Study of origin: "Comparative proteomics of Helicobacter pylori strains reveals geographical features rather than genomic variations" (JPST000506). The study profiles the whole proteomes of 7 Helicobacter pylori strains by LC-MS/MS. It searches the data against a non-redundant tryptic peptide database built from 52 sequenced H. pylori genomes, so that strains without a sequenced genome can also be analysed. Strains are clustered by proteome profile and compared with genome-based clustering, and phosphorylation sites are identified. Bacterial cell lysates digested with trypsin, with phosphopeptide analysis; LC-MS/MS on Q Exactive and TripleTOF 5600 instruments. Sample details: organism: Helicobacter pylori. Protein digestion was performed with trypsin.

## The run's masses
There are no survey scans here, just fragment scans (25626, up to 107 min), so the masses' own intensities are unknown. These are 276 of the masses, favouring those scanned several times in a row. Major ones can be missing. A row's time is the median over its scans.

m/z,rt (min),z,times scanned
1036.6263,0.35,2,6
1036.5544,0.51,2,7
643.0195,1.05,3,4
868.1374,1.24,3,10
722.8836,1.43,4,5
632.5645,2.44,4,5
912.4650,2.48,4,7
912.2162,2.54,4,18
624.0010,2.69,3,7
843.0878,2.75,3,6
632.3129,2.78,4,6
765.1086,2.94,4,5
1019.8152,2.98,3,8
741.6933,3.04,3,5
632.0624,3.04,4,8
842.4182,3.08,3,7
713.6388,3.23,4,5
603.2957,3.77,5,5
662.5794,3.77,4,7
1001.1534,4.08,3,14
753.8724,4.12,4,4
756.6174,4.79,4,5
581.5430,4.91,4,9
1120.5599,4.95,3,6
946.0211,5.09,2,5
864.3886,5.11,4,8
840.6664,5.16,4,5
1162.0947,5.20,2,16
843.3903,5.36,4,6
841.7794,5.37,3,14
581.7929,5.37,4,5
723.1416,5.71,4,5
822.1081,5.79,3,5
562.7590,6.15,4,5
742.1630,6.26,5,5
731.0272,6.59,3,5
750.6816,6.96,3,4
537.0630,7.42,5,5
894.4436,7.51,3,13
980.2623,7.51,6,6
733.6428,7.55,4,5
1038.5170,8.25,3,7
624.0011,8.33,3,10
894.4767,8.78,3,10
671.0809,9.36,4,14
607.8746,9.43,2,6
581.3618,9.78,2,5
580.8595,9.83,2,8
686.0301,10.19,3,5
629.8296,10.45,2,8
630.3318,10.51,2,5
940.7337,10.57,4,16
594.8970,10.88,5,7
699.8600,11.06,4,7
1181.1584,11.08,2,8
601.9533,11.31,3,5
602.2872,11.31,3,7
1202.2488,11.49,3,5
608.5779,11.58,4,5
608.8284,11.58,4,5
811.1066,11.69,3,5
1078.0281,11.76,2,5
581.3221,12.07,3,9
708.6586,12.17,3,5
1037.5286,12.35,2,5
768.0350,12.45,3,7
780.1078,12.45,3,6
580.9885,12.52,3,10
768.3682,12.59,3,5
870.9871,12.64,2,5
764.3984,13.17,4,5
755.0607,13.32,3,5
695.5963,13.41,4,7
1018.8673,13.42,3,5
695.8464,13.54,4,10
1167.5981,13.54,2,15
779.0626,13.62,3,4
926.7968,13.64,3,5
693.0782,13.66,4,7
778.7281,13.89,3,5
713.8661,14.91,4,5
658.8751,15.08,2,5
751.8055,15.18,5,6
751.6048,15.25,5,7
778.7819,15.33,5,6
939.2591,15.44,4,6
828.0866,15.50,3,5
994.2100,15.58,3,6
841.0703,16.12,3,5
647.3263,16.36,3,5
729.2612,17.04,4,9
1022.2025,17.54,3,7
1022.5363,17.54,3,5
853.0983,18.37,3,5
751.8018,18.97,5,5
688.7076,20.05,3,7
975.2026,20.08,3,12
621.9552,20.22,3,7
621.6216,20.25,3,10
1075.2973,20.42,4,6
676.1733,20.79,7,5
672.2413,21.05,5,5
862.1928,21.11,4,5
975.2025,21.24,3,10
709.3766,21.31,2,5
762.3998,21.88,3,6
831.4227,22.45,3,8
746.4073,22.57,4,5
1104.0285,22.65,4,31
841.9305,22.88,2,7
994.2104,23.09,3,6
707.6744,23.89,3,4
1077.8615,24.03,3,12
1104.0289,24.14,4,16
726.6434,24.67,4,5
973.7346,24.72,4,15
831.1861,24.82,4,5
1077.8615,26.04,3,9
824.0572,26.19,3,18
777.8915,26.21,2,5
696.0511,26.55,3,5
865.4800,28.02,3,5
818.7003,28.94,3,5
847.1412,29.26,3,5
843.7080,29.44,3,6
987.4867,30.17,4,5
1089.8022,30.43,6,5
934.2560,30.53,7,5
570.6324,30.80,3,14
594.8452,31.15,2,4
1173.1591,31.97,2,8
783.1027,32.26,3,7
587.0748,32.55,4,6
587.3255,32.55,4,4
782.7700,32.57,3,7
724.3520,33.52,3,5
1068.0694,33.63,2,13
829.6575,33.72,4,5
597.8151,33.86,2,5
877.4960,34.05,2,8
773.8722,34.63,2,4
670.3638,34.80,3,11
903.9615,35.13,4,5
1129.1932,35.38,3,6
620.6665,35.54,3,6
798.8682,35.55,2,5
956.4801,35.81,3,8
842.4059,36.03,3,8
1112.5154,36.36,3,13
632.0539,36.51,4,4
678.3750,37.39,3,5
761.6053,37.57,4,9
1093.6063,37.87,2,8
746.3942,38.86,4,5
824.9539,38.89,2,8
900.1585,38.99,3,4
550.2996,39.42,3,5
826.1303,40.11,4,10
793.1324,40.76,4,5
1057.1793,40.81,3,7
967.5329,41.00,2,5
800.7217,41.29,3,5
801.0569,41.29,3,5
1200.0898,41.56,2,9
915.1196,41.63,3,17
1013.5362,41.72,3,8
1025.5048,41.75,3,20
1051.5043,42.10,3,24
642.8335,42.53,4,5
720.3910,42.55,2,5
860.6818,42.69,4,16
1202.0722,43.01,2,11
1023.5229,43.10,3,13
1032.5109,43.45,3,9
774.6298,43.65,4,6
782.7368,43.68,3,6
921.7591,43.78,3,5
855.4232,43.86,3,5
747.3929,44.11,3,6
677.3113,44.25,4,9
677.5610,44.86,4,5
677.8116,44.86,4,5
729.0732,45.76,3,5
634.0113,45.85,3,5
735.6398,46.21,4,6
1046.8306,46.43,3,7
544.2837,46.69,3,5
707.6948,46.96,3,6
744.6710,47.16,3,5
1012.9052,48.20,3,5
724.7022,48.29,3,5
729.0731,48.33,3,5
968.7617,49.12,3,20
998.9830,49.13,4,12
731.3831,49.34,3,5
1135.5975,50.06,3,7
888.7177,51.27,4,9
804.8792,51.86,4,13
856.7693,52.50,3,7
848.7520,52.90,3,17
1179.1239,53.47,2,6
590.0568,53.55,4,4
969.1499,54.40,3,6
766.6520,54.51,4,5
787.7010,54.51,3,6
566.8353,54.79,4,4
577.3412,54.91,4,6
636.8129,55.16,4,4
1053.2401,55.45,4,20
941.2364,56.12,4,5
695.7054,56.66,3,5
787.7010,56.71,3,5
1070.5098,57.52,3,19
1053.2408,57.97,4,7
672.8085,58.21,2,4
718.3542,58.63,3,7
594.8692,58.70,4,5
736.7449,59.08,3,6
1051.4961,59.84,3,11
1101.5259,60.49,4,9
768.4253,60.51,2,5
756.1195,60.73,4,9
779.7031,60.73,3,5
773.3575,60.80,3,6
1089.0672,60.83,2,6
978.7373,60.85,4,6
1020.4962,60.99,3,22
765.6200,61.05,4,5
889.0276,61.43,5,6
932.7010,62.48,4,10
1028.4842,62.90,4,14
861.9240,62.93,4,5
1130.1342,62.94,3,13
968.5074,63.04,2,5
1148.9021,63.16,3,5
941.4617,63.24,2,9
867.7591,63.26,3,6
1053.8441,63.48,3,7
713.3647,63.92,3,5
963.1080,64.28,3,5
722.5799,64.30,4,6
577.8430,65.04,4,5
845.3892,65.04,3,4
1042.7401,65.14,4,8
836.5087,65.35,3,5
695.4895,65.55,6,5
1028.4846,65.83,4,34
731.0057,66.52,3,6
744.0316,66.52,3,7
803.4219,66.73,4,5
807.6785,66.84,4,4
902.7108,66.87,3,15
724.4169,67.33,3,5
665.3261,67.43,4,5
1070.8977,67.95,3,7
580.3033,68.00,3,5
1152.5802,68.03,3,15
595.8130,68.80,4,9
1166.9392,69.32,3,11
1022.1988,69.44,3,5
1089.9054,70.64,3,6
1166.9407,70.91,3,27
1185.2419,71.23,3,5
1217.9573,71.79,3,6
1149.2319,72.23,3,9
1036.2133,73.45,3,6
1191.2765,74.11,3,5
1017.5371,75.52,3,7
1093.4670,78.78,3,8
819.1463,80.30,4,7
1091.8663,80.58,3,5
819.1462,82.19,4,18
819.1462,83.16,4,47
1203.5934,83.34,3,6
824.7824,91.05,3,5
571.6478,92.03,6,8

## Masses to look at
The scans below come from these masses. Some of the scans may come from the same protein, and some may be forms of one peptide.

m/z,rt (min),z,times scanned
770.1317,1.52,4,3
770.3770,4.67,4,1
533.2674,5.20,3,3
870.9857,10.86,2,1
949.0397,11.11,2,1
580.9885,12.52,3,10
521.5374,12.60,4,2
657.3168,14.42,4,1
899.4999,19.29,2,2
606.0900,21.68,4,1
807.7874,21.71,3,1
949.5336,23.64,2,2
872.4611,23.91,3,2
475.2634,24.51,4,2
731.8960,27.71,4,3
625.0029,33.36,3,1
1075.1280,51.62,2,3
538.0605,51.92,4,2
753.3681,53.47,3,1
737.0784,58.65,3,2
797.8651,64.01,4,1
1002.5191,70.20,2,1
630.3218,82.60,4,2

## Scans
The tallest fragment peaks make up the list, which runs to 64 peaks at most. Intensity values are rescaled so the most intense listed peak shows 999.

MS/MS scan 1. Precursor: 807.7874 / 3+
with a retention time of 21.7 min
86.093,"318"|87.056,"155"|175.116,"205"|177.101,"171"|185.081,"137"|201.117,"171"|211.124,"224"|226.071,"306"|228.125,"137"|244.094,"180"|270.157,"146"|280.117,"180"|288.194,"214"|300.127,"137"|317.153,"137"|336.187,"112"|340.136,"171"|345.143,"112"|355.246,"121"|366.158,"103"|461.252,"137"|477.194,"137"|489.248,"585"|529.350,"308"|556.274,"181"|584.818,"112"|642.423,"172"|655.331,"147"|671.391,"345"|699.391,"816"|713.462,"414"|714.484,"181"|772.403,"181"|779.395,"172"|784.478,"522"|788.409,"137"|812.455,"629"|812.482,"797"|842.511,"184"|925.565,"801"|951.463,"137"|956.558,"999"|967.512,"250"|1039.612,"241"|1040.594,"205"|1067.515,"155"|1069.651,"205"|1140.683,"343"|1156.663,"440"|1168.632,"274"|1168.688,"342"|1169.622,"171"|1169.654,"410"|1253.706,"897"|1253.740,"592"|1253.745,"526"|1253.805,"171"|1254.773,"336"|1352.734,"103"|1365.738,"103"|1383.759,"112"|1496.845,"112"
Likeliest peptide: [Carbamidomethyl]-RFQPILLNEPSINEALQILR
Est. probability: 0.70
Alternatives: anything else, 0.30
Protein: Chaperone protein ClpB (clpB, P71404), if the peptide is right
Annotation: 956.558 y8 | 1253.706 y11 | 699.391 b5 | 925.565 b7 | 812.482 b6 | 489.248 b3 | 784.478 a6 | 1156.663 y10 | 713.462 y6 | 529.350 y4 | 1168.632 b9 | 1039.612 b8 | 175.116 y1 | 1069.651 y9 | 842.511 y7 | 642.423 y5 | 87.056 immonium N | 584.818 b9^2+ | 1352.734 b11 | 1365.738 y12-NH3

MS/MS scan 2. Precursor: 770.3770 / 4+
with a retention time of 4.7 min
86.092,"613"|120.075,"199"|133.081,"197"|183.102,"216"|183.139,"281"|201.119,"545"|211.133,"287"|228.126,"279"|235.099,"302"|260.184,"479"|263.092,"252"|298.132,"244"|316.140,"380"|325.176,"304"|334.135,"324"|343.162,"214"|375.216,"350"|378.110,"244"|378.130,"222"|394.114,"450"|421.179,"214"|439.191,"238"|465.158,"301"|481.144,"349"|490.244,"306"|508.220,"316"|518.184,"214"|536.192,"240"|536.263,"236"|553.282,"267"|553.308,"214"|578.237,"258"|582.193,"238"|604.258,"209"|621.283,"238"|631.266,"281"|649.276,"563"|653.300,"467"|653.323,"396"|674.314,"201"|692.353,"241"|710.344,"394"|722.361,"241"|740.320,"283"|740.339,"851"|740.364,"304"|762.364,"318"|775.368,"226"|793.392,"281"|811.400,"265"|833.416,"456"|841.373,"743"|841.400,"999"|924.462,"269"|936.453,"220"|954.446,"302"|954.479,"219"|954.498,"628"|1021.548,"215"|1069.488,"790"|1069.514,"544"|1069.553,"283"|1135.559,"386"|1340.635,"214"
Likeliest peptide: LSDFDAIASNHVSITPLN[Deamidated]LDLTSYDDLK
Est. probability: 0.35
Alternatives: LSDFDAIASN[Deamidated]HVSITPLNLDLTSYDDLK, 0.30; LSDFDAIASNHVSITPLNLDLTSYDDLK via the M+1 peak, 0.15; anything else, 0.20
Protein: 5'-nucleotidase SurE (surE, A0AB37UYU7), if the peptide is right
Annotation under the best match: 841.400 y7 | 740.339 y6 | 954.498 y17^2+ | 649.276 b6 | 1069.514 y9 | 833.416 b8 | 653.323 y5 | 762.364 b7 | 490.244 y4 | 631.266 b6-H2O | 578.237 b5 | 378.130 int(DFD) | 936.453 y8-H2O | 954.479 y8 | 1340.635 b13-NH3

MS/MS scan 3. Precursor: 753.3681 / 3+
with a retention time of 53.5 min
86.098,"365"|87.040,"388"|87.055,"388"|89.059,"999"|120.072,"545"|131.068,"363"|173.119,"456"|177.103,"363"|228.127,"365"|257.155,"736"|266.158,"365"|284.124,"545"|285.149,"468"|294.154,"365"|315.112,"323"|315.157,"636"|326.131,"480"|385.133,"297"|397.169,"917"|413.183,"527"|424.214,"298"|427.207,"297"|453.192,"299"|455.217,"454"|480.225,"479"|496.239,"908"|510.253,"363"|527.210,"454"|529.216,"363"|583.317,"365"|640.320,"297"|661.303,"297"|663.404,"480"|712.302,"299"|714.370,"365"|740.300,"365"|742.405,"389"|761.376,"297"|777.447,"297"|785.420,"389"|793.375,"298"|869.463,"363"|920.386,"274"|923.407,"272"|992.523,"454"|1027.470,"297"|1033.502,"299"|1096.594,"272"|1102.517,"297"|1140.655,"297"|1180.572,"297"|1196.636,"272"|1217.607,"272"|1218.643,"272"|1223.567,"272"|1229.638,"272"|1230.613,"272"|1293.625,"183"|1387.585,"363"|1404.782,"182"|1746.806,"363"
Likeliest peptide: no reliable match

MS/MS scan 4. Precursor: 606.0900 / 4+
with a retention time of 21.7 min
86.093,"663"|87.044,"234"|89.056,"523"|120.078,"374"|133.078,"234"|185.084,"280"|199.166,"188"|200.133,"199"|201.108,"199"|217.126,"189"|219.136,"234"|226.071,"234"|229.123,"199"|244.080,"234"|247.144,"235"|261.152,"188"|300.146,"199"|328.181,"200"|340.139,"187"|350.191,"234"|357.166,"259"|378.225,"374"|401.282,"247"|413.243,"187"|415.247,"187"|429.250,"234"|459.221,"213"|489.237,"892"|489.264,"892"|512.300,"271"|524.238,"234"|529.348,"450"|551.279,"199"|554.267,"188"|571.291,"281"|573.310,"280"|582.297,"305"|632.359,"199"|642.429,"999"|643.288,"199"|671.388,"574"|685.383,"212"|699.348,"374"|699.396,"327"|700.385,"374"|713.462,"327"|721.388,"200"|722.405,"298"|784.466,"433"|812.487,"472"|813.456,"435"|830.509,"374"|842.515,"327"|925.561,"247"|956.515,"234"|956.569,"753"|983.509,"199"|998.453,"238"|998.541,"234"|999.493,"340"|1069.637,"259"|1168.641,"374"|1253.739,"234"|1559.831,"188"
Likeliest peptide: [Carbamidomethyl]-RFQPILLNEPSINEALQILR
Est. probability: 0.65
Alternatives: anything else, 0.35
Protein: Chaperone protein ClpB (clpB, P71404), if the peptide is right
Annotation: 642.429 y5 | 489.264 b3 | 956.569 y8 | 812.487 b6 | 529.348 y4 | 1168.641 b9 | 120.078 immonium F | 699.396 b5 | 713.462 y6 | 842.515 y7 | 1069.637 y9 | 401.282 y3 | 925.561 b7 | 1253.739 y11 | 413.243 y7-NH3^2+

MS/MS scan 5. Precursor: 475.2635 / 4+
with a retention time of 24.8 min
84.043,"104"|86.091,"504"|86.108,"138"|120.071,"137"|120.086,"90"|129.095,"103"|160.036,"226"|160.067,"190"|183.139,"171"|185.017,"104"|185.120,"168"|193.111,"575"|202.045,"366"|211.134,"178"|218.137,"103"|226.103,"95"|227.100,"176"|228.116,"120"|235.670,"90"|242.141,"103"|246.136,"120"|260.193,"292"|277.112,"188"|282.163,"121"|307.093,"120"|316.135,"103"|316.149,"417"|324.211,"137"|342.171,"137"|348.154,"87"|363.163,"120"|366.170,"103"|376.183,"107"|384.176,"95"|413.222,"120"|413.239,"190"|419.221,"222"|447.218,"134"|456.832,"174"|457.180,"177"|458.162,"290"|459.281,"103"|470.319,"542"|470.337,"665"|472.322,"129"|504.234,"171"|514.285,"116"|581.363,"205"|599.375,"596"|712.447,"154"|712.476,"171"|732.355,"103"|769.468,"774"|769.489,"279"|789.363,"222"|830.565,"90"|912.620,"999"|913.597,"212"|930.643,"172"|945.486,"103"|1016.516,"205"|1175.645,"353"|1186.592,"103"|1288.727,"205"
Likeliest peptide: IALDFGN[Deamidated]GVGALGLEPILK
Est. probability: 0.95
Alternatives: nothing close
Protein: Phospho-sugar mutase (BB451_06570, A0AB73QKW8)
Annotation: 470.337 y4 | 599.375 y5 | 260.193 y2 | 769.489 y7 | 789.363 b8 | 581.363 y5-H2O | 1016.516 b11 | 413.239 b4 | 712.447 y6 | 376.183 int(LDF) | 732.355 b7 | 945.486 b10 | 1186.592 b13 | 235.670 y4^2+

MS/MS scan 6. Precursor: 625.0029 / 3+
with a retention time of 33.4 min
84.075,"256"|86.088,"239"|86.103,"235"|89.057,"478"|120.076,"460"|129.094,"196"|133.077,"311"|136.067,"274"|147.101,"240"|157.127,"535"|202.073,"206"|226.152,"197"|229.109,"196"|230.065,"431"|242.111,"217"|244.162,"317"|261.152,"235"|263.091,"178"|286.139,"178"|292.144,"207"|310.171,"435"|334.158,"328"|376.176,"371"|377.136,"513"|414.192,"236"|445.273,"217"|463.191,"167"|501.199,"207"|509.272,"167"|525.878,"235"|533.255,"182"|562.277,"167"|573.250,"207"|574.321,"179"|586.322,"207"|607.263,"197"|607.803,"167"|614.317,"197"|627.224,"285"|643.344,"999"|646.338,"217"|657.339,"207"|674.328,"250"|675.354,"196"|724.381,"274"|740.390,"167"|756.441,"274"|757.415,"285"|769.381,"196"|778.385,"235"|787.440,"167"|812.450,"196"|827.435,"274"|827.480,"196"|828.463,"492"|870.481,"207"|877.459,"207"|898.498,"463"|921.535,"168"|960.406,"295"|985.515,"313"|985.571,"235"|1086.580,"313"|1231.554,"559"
Likeliest peptide: AINDFLLTSAAIGYLYK
Est. probability: 0.99
Alternatives: nothing close
Protein: L-serine dehydratase (sdaA, P56072)
Annotation: 643.344 y5 | 898.498 y8 | 310.171 y2 | 1086.580 y10 | 756.441 y6 | 414.192 b4 | 586.322 y4 | 870.481 b8-H2O | 827.480 y7 | 787.440 b7

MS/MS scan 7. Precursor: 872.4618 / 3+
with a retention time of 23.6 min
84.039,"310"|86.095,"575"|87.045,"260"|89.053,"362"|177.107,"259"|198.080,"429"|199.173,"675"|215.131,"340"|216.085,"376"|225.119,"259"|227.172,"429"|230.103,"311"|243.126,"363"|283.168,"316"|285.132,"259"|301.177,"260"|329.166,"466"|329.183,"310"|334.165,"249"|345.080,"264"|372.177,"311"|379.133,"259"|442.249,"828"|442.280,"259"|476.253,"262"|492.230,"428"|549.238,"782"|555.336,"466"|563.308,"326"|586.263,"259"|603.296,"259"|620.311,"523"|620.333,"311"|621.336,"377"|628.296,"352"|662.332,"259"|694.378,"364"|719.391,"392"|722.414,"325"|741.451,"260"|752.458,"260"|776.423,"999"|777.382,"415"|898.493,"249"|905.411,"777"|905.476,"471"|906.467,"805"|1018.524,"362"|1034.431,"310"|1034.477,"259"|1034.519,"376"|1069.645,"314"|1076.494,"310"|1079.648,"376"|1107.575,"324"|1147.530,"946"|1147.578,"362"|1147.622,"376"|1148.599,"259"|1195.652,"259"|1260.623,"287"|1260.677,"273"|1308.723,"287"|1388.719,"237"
Likeliest peptide: NTILILTSNVASGALLEENLSEADK
Est. probability: 0.90
Alternatives: nothing close
Protein: a variant or close relative of Chaperone protein ClpB (clpB, P71404)
Annotation: 1147.530 y10 | 549.238 y5 | 905.411 y8 | 86.095 immonium L/I | 555.336 b5 | 1069.645 b10 | 329.183 b3 | 1260.623 y11 | 752.458 b7-NH3 | 662.332 y6 | 1034.477 y9

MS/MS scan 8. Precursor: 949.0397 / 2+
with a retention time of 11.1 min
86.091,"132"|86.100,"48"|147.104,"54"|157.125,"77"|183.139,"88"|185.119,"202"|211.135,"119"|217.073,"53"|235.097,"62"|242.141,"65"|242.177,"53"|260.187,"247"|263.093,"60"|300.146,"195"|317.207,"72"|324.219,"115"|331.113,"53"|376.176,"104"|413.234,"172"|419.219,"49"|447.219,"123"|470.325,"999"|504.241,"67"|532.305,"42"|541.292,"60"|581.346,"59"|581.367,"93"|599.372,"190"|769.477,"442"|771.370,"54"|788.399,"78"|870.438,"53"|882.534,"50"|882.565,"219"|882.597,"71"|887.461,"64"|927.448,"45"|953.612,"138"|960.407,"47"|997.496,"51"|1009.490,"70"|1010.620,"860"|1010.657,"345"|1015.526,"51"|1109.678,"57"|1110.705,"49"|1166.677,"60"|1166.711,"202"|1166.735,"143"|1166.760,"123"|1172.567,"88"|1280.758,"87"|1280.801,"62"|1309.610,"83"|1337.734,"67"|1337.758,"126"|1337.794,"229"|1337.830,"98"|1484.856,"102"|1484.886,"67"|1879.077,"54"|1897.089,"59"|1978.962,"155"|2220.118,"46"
Against scan 5, the neutral mass is about 0.96 Da lighter. Shared peaks include that scan's b4, y4, y5 and y7. Moved by the same mass: scan 5's b8 to 788.399.
Likeliest peptide: IALDFGNGVGALGLEPILK
Est. probability: 0.99
Alternatives: nothing close
Protein: Phospho-sugar mutase (BB451_06570, A0AB73QKW8)
Annotation: 470.325 y4 | 1010.620 y10 | 769.477 y7 | 1337.794 y14 | 882.565 y8 | 1166.711 y12 | 599.372 y5 | 413.234 b4 | 953.612 y9 | 1484.856 y15 | 581.367 y5-H2O | 1280.758 y13 | 788.399 b8 | 887.461 b9 | 1897.089 precursor | 1109.678 y11 | 771.370 b8-NH3 | 870.438 b9-NH3 | 1015.526 b11 | 997.496 b11-H2O | 927.448 b10-NH3

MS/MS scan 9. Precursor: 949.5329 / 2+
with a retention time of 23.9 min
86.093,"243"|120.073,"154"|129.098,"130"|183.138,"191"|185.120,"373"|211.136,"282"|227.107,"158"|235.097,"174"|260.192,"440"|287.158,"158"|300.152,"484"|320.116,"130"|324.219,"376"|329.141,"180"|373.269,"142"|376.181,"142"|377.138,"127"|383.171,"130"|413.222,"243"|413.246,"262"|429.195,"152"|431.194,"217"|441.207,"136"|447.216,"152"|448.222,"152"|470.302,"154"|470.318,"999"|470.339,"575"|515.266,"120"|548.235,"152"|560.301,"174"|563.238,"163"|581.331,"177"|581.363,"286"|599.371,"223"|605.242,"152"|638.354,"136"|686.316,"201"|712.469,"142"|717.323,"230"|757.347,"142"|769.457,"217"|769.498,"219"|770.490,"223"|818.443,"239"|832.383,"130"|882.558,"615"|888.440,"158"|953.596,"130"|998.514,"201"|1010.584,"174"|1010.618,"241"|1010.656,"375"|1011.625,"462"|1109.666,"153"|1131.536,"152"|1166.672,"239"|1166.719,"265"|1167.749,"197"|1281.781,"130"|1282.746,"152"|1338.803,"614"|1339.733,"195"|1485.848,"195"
The same neutral mass as scan 5, in a different charge state. Recurring here: scan 5's b4, y2, y4 and y5.
Likeliest peptide: IALDFGN[Deamidated]GVGALGLEPILK
Est. probability: 0.90
Alternatives: nothing close
Protein: Phospho-sugar mutase (BB451_06570, A0AB73QKW8)
Annotation: 882.558 y8 | 470.339 y4 | 300.152 int(ALD) | 260.192 y2 | 581.363 y5-H2O | 1166.719 y12 | 413.246 b4 | 86.093 immonium L/I | 1010.618 y10 | 599.371 y5 | 998.514 b11-H2O | 1485.848 y15 | 329.141 int(GN[Deamidated]GV) | 560.301 b5 | 888.440 b9 | 1109.666 y11 | 712.469 y6 | 376.181 int(LDF) | 953.596 y9

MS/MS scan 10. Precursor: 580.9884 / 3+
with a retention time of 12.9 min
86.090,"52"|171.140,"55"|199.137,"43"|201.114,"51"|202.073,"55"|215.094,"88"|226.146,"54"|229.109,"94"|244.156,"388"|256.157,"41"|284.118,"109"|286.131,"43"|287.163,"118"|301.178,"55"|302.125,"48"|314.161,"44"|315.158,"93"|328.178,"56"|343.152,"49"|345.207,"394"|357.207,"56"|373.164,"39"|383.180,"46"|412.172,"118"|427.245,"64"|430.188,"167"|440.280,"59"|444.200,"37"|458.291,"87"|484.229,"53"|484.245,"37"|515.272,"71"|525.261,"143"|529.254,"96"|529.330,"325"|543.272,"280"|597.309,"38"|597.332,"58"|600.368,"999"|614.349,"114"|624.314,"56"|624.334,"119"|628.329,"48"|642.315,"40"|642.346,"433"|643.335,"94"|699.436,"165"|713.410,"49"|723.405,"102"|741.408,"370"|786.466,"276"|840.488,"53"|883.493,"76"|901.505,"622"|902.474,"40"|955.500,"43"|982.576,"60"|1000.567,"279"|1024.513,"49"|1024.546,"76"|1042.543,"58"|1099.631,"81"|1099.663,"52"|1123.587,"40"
Likeliest peptide: SGGIDLVVVDSVAALTPK
Est. probability: 0.99
Alternatives: nothing close
Protein: Protein RecA (recA, P42445)
Annotation: 600.368 y6 | 901.505 y9 | 642.346 b7 | 345.207 y3 | 741.408 b8 | 529.330 y5 | 543.272 b6 | 1000.567 y10 | 786.466 y8 | 430.188 b5 | 699.436 y7 | 525.261 b6-H2O | 624.334 b7-H2O | 412.172 b5-H2O | 614.349 a7 | 723.405 b8-H2O | 315.158 b4 | 458.291 y4 | 1099.631 y11 | 883.493 y9-H2O | 1024.546 b11-H2O | 982.576 y10-H2O | 440.280 y4-H2O | 1042.543 b11 | 840.488 b9 | 713.410 a8 | 955.500 b10 | 1123.587 b12-H2O

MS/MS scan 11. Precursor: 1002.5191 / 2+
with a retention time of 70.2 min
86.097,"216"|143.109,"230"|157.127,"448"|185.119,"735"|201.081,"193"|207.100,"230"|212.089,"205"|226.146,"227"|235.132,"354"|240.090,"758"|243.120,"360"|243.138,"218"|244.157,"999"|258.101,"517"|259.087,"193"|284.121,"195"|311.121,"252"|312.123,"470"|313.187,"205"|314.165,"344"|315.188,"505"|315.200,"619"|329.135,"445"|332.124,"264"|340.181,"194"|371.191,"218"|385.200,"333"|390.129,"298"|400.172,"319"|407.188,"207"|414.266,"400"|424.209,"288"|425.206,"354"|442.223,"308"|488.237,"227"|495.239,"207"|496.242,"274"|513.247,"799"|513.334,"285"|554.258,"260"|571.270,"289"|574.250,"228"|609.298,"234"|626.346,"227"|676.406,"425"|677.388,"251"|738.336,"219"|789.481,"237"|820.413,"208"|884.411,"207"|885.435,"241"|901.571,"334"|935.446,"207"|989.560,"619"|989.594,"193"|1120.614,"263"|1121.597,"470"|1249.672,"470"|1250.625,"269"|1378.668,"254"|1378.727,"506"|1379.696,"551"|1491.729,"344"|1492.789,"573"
Likeliest peptide: ALEQALEEMAEIYVVAPK
Est. probability: 0.99
Alternatives: nothing close
Protein: 5'-nucleotidase SurE (surE, A0AB37UYU7)
Annotation: 315.200 y3 | 989.560 y9 | 1249.672 y11 | 676.406 y6 | 414.266 y4 | 425.206 b4-NH3 | 314.165 b3 | 1491.729 b13 | 442.223 b4 | 390.129 int(EEM) | 424.209 b4-H2O | 513.334 y5 | 496.242 b5-NH3 | 332.124 int(EMA) | 1120.614 y10 | 1378.668 y12 | 789.481 y7 | 626.346 b6 | 371.191 int(LEQ) | 86.097 immonium L/I | 313.187 int(QAL)

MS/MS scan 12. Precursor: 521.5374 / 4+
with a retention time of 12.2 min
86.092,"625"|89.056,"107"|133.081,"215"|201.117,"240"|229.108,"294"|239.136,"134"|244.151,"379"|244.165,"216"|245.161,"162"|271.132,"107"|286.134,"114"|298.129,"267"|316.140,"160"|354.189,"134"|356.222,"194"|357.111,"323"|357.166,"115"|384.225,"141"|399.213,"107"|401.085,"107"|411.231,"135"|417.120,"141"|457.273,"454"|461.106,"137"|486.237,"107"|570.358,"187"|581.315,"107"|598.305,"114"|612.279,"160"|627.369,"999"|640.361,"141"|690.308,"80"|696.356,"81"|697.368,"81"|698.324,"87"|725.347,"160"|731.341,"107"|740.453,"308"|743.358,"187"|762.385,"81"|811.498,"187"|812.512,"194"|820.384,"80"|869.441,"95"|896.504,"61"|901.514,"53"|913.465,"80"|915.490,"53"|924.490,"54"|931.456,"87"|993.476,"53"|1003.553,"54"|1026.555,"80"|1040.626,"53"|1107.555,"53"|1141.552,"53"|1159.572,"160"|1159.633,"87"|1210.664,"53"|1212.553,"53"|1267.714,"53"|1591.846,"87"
Likeliest peptide: IDSISTGSLGLDLALGIGGVPK
Est. probability: 0.90
Alternatives: nothing close
Protein: Protein RecA (recA, P42445)
Annotation: 627.369 y7 | 457.273 y5 | 740.453 y8 | 244.165 y2 | 570.358 y6 | 743.358 b8-H2O | 811.498 y9 | 1159.572 b12 | 931.456 b10 | 913.465 b10-H2O | 1026.555 b11-H2O | 1141.552 b12-H2O

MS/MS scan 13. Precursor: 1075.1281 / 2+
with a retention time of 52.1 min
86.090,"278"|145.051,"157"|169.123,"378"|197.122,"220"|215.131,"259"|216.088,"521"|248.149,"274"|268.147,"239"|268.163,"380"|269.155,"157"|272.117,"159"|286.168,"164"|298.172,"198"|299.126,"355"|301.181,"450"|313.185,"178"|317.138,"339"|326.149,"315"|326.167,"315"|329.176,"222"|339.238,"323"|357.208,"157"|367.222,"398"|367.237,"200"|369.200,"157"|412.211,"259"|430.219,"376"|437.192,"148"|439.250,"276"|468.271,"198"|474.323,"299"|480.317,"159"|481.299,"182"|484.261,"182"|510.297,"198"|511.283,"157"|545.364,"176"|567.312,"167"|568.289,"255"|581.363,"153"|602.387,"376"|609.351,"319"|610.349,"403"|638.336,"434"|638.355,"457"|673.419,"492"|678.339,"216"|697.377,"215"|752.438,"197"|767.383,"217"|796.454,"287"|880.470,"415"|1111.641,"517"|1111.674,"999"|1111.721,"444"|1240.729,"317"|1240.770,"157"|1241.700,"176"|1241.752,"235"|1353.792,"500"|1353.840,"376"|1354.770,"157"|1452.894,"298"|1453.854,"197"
Likeliest peptide: SGAITPVAVLEPVEIAGAIITK
Est. probability: 0.90
Alternatives: nothing close
Protein: a variant or close relative of DNA ligase (C2R72_03615, A0A2T6VLJ0)
Annotation: 1111.674 y11 | 1353.792 y13 | 673.419 y7 | 268.163 int(PVA) | 602.387 y6 | 1240.729 y12 | 326.167 int(EPV) | 474.323 y4 | 1452.894 y14 | 796.454 b9 | 439.250 int(VLEP) | 329.176 b4 | 697.377 b8 | 313.185 int(IAGA) | 545.364 y5 | 567.312 int(PVEIAG) | 480.317 int(PVAVL)

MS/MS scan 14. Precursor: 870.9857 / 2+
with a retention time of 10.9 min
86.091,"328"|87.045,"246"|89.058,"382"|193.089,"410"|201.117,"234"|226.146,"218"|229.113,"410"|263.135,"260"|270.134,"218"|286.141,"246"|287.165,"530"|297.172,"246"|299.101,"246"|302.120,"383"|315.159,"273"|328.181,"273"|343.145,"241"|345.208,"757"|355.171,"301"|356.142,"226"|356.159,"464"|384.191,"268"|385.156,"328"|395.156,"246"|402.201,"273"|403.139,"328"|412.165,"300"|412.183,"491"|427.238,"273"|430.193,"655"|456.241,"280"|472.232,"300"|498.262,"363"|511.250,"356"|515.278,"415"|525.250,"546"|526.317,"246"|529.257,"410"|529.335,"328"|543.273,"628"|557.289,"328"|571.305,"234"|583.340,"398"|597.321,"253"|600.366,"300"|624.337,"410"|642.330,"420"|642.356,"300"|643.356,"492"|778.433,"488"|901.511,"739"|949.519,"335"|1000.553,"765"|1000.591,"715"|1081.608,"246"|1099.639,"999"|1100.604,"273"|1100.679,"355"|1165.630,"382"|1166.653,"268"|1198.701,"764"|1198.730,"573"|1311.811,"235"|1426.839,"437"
Same neutral mass as scan 10, in a different charge state, but 2 min earlier. The peaks in common include that scan's b6, b7, y3, y5, y6, y9, y10 and y11.
Likeliest peptide: SGGIDLVVVDSVAALTPK
Est. probability: 0.99
Alternatives: nothing close
Protein: Protein RecA (recA, P42445)
Annotation: 1099.639 y11 | 1000.553 y10 | 1198.701 y12 | 345.208 y3 | 901.511 y9 | 430.193 b5 | 543.273 b6 | 412.183 b5-H2O | 1426.839 y14 | 624.337 b7-H2O | 583.340 y6-NH3 | 529.335 y5 | 600.366 y6 | 642.356 b7 | 328.181 y3-NH3 | 402.201 a5 | 286.141 int(GID) | 1081.608 y11-H2O | 1311.811 y13

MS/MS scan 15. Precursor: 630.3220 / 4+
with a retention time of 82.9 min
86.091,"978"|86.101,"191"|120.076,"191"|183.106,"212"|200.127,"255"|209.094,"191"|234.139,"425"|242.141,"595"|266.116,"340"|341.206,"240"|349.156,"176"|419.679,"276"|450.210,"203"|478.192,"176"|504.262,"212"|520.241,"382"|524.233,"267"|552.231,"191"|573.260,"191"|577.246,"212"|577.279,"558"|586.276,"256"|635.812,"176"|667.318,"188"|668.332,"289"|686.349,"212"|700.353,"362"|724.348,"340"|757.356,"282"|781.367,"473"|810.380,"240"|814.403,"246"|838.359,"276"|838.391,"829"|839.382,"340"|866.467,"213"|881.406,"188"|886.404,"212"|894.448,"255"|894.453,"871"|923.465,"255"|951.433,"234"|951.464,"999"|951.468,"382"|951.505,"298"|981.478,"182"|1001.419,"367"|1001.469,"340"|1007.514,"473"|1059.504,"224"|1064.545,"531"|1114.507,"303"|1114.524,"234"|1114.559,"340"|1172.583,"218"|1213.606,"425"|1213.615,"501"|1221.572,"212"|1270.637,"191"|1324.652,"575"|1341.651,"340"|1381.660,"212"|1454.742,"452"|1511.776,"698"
Likeliest peptide: AHPDVFNLLLQVLDEGH[Carbamidomethyl]LTDSK
Est. probability: 0.30
Alternatives: anything else, 0.70
Protein: Chaperone protein ClpB (clpB, P71404), if the peptide is right
Annotation: 1511.776 y13 | 577.279 y10-H2O^2+ | 781.367 b7 | 1007.514 b9 | 586.276 y10^2+ | 894.448 b8 | 814.403 y7 | 504.262 b9^2+ | 1381.660 y12-NH3 | 1270.637 y11 | 667.318 b6 | 635.812 y11^2+

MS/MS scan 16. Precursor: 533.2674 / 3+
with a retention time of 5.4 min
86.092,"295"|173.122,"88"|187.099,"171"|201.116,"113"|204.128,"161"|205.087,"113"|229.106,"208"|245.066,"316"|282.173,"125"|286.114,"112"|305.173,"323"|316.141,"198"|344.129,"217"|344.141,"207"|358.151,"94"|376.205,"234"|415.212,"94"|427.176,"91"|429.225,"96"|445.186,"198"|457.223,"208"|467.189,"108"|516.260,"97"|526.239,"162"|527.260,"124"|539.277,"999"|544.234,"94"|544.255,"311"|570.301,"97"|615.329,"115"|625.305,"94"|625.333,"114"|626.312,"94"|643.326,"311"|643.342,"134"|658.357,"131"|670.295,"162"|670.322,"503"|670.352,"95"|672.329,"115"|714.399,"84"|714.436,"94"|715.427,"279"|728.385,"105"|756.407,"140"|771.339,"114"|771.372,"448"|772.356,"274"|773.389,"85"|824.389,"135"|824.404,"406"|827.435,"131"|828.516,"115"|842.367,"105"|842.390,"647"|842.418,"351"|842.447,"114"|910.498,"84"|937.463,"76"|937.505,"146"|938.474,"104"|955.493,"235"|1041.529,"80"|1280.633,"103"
Likeliest peptide: VSLDEVIATMYATGK
Est. probability: 0.99
Alternatives: nothing close
Protein: L-serine dehydratase (sdaA, P56072)
Annotation: 539.277 y5 | 670.322 y6 | 771.372 y7 | 824.404 y8-H2O | 842.418 y8 | 643.326 b6 | 544.255 b5 | 955.493 y9 | 457.223 int(LDEV) | 344.141 int(DEV) | 445.186 int(SLDE) | 526.239 b5-H2O | 756.407 b7 | 827.435 b8 | 527.260 precursor-H2O^3+ | 615.329 a6 | 467.189 int(ATMY) | 938.474 y9-NH3 | 1280.633 y12-H2O | 516.260 a5 | 415.212 b4 | 625.305 b6-H2O | 910.498 b9-H2O | 1041.529 b10-H2O | 937.463 y9-H2O

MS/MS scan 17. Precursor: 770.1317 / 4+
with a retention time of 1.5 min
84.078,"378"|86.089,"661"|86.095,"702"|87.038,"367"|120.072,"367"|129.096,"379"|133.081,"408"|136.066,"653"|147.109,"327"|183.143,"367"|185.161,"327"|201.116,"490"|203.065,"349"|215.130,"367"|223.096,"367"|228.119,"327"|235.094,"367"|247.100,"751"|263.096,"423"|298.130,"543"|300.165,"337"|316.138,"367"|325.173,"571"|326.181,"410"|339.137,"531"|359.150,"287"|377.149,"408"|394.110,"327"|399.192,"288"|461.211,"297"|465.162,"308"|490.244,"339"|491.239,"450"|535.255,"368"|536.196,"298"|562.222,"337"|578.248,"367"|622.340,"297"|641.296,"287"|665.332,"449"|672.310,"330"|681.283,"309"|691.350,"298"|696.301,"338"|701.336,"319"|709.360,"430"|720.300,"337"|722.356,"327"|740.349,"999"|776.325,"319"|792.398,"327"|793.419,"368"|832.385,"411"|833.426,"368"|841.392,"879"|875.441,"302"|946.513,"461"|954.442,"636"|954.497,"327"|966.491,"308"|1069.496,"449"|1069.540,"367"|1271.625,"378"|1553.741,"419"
Likeliest peptide: LSDFDAIASNHVSITPLNLDLTSYDDLK
Est. probability: 0.60
Alternatives: anything else, 0.40
Protein: 5'-nucleotidase SurE (surE, A0AB37UYU7), if the peptide is right
Annotation: 740.349 y6 | 841.392 y7 | 86.095 immonium L/I | 1069.496 y9 | 1553.741 b15-H2O | 535.255 y9^2+ | 578.248 b5 | 490.244 y4 | 954.497 y8 | 691.350 y25^4+

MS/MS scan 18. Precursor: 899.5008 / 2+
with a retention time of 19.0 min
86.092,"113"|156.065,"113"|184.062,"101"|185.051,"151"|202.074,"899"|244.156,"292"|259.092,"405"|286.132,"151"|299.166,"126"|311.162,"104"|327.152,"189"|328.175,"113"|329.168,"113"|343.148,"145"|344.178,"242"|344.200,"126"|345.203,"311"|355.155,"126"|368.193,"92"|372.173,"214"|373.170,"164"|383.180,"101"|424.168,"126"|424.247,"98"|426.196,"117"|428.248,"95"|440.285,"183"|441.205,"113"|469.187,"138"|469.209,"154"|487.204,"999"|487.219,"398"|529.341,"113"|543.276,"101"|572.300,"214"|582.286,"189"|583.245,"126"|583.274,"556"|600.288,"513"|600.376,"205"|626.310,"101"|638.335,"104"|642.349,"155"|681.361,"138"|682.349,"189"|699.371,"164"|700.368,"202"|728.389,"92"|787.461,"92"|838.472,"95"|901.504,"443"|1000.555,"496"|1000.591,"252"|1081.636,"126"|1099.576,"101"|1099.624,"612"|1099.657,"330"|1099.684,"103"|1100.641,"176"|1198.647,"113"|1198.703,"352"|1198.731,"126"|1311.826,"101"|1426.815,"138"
Likeliest peptide: unassigned

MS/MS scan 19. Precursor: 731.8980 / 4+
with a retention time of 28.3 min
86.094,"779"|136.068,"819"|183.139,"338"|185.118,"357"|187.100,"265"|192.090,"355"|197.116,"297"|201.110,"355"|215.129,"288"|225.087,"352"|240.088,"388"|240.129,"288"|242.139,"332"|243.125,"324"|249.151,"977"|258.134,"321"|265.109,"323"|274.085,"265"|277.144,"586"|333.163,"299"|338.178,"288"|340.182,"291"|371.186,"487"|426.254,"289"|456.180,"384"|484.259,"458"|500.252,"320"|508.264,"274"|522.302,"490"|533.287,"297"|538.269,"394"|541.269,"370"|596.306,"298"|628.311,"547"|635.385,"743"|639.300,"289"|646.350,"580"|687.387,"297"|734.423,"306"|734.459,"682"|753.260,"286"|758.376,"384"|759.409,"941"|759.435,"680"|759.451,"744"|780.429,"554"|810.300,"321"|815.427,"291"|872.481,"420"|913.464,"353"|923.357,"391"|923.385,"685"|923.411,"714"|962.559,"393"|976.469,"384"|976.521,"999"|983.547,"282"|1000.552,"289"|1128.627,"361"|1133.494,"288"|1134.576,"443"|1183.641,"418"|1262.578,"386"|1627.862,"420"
Likeliest peptide: unassigned

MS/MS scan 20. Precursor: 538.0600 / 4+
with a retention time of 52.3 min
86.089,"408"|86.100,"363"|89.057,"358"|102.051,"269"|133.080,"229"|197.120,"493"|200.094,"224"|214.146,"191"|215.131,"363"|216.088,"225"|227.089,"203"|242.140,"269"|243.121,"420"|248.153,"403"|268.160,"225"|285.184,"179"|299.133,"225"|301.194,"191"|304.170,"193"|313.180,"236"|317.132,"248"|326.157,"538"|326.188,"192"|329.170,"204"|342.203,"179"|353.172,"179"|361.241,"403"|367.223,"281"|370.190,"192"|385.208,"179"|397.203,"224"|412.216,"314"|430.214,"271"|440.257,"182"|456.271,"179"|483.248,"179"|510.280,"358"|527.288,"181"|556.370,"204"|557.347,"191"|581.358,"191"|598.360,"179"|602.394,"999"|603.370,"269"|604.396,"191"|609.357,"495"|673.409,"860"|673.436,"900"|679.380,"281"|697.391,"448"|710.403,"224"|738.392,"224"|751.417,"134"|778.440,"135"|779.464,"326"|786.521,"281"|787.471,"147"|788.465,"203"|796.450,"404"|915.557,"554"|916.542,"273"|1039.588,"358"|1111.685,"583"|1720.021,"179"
The same neutral mass as scan 13, at another charge and at about the same time. Shared peaks include scan 13's b8, b9, y6 and y11.
Likeliest peptide: SGAITPVAVLEPVEIAGAIITK
Est. probability: 0.90
Alternatives: nothing close
Protein: a variant or close relative of DNA ligase (C2R72_03615, A0A2T6VLJ0)
Annotation: 602.394 y6 | 673.436 y7 | 1111.685 y11 | 915.557 y9 | 697.391 b8 | 796.450 b9 | 361.241 y3 | 412.216 b5-H2O | 679.380 b8-H2O | 786.521 y8 | 527.288 b6 | 342.203 int(VLE) | 1720.021 y17 | 778.440 b9-H2O

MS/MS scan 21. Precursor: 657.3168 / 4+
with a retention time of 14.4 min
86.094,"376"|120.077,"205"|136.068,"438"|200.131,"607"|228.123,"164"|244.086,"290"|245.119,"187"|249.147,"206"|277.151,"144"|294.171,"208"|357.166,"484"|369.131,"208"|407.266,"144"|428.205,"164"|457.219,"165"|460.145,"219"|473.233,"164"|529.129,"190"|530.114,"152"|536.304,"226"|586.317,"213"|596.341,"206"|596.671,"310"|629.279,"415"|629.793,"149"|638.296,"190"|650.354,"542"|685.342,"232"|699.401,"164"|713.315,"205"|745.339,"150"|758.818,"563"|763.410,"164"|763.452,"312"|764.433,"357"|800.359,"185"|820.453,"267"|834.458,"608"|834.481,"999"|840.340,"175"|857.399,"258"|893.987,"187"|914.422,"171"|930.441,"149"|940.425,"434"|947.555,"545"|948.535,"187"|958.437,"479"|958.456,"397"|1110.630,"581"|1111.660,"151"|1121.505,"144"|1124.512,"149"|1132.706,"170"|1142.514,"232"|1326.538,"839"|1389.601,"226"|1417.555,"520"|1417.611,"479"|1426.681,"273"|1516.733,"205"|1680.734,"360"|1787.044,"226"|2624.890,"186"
Likeliest peptide: HYRIDDGTPSDC[Carbamidomethyl]VYLAINELFK
Est. probability: 0.99
Alternatives: nothing close
Protein: 5'-nucleotidase SurE (surE, A0AB37UYU7)
Annotation: 834.481 y7 | 1110.630 y9 | 758.818 b13^2+ | 947.555 y8 | 650.354 y5 | 1417.555 b12 | 958.437 b8 | 940.425 b8-H2O | 629.279 b11^2+ | 86.094 immonium L/I | 857.399 b7 | 685.342 b5 | 1142.514 b10 | 536.304 y4 | 596.341 y10-H2O^2+ | 800.359 b6 | 930.441 a8 | 1124.512 b10-H2O | 277.151 y2-NH3 | 407.266 y3

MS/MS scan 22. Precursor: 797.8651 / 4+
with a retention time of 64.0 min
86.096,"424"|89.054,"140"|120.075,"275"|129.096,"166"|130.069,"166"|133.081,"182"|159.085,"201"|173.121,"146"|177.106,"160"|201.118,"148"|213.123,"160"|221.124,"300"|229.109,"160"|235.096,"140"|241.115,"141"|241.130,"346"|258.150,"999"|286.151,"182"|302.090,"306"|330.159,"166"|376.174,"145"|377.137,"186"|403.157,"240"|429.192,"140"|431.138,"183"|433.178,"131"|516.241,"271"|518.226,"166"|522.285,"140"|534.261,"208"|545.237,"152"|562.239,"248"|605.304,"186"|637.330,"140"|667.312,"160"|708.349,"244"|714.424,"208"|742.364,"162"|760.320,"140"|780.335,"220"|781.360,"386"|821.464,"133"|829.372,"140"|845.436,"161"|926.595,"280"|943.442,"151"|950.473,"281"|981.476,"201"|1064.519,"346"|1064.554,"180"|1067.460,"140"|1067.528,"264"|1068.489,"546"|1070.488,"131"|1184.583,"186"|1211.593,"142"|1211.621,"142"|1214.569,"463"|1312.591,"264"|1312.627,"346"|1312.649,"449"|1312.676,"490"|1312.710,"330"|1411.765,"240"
Likeliest peptide: no peptide assigned

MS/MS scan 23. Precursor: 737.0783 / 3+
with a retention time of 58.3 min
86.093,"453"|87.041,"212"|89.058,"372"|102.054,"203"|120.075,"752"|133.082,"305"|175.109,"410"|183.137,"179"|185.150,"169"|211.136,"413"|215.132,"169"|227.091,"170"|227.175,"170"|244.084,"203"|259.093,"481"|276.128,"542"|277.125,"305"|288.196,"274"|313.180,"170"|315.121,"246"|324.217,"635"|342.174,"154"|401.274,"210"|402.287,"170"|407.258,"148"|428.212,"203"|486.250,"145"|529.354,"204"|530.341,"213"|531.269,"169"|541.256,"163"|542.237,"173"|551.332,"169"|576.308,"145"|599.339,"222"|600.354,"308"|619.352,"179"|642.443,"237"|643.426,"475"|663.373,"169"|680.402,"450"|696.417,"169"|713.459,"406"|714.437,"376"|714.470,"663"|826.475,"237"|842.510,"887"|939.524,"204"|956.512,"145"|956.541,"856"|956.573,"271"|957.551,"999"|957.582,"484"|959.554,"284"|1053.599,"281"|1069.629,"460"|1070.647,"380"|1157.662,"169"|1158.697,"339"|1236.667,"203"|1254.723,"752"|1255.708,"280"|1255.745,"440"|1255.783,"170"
Likeliest peptide: FQPILLNEPSIN[Deamidated]EALQILR
Est. probability: 0.80
Alternatives: anything else, 0.20
Protein: Chaperone protein ClpB (clpB, P71404), if the peptide is right
Annotation: 957.551 y8 | 842.510 y7 | 1254.723 y11 | 86.093 immonium L/I | 680.402 int(PILLNE) | 713.459 y6 | 1070.647 y9 | 1053.599 y9-NH3 | 642.443 y5 | 826.475 b7 | 529.354 y4 | 939.524 y8-H2O | 102.054 immonium E | 619.352 y11-NH3^2+ | 1157.662 y10

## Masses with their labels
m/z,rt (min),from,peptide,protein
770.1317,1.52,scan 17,LSDFDAIASNHVSITPLNLDLTSYDDLK (uncertain),"surE, if the peptide is right"
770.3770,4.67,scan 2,LSDFDAIASNHVSITPLN[Deamidated]LDLTSYDDLK (only a guess),"surE, if the peptide is right"
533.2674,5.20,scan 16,VSLDEVIATMYATGK,sdaA
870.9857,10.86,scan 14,SGGIDLVVVDSVAALTPK,recA
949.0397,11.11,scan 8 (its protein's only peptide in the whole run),IALDFGNGVGALGLEPILK,Phospho-sugar mutase (A0AB73QKW8) (rests on one peptide)
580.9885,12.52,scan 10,SGGIDLVVVDSVAALTPK,recA
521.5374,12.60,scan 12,IDSISTGSLGLDLALGIGGVPK,recA
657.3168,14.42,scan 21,HYRIDDGTPSDC[Carbamidomethyl]VYLAINELFK,surE
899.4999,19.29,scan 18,not assigned,-
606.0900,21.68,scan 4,[Carbamidomethyl]-RFQPILLNEPSINEALQILR (uncertain),"clpB, if the peptide is right"
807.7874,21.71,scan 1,[Carbamidomethyl]-RFQPILLNEPSINEALQILR (uncertain),"clpB, if the peptide is right"
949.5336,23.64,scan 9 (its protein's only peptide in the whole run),IALDFGN[Deamidated]GVGALGLEPILK,Phospho-sugar mutase (A0AB73QKW8) (rests on one peptide)
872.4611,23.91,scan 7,NTILILTSNVASGALLEENLSEADK,a variant or close relative of clpB
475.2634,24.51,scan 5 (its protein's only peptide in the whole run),IALDFGN[Deamidated]GVGALGLEPILK,Phospho-sugar mutase (A0AB73QKW8) (rests on one peptide)
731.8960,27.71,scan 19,not assigned,-
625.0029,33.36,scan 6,AINDFLLTSAAIGYLYK,sdaA
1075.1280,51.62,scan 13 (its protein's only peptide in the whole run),SGAITPVAVLEPVEIAGAIITK,a variant or close relative of DNA ligase (A0A2T6VLJ0) (rests on one peptide)
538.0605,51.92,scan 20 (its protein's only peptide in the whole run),SGAITPVAVLEPVEIAGAIITK,a variant or close relative of DNA ligase (A0A2T6VLJ0) (rests on one peptide)
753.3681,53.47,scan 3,not assigned,-
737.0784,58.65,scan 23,FQPILLNEPSIN[Deamidated]EALQILR (uncertain),"clpB, if the peptide is right"
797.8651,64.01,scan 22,not assigned,-
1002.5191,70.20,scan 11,ALEQALEEMAEIYVVAPK,surE
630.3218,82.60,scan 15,AHPDVFNLLLQVLDEGH[Carbamidomethyl]LTDSK (only a guess),"clpB, if the peptide is right"

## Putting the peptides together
- Scans 6 and 16: 2 peptides of L-serine dehydratase (sdaA, P56072). These scans cover residues 313-329 and 421-435 of its 455 residues.
- Scans 10, 12 and 14: 2 peptides of Protein RecA (recA, P42445). These scans cover residues 38-59 and 136-153 of its 347 residues.
- Scans 11 and 21: 2 peptides of 5'-nucleotidase SurE (surE, A0AB37UYU7). These scans cover residues 19-36 and 64-85 of its 267 residues. Scans 2 and 17 may belong here too.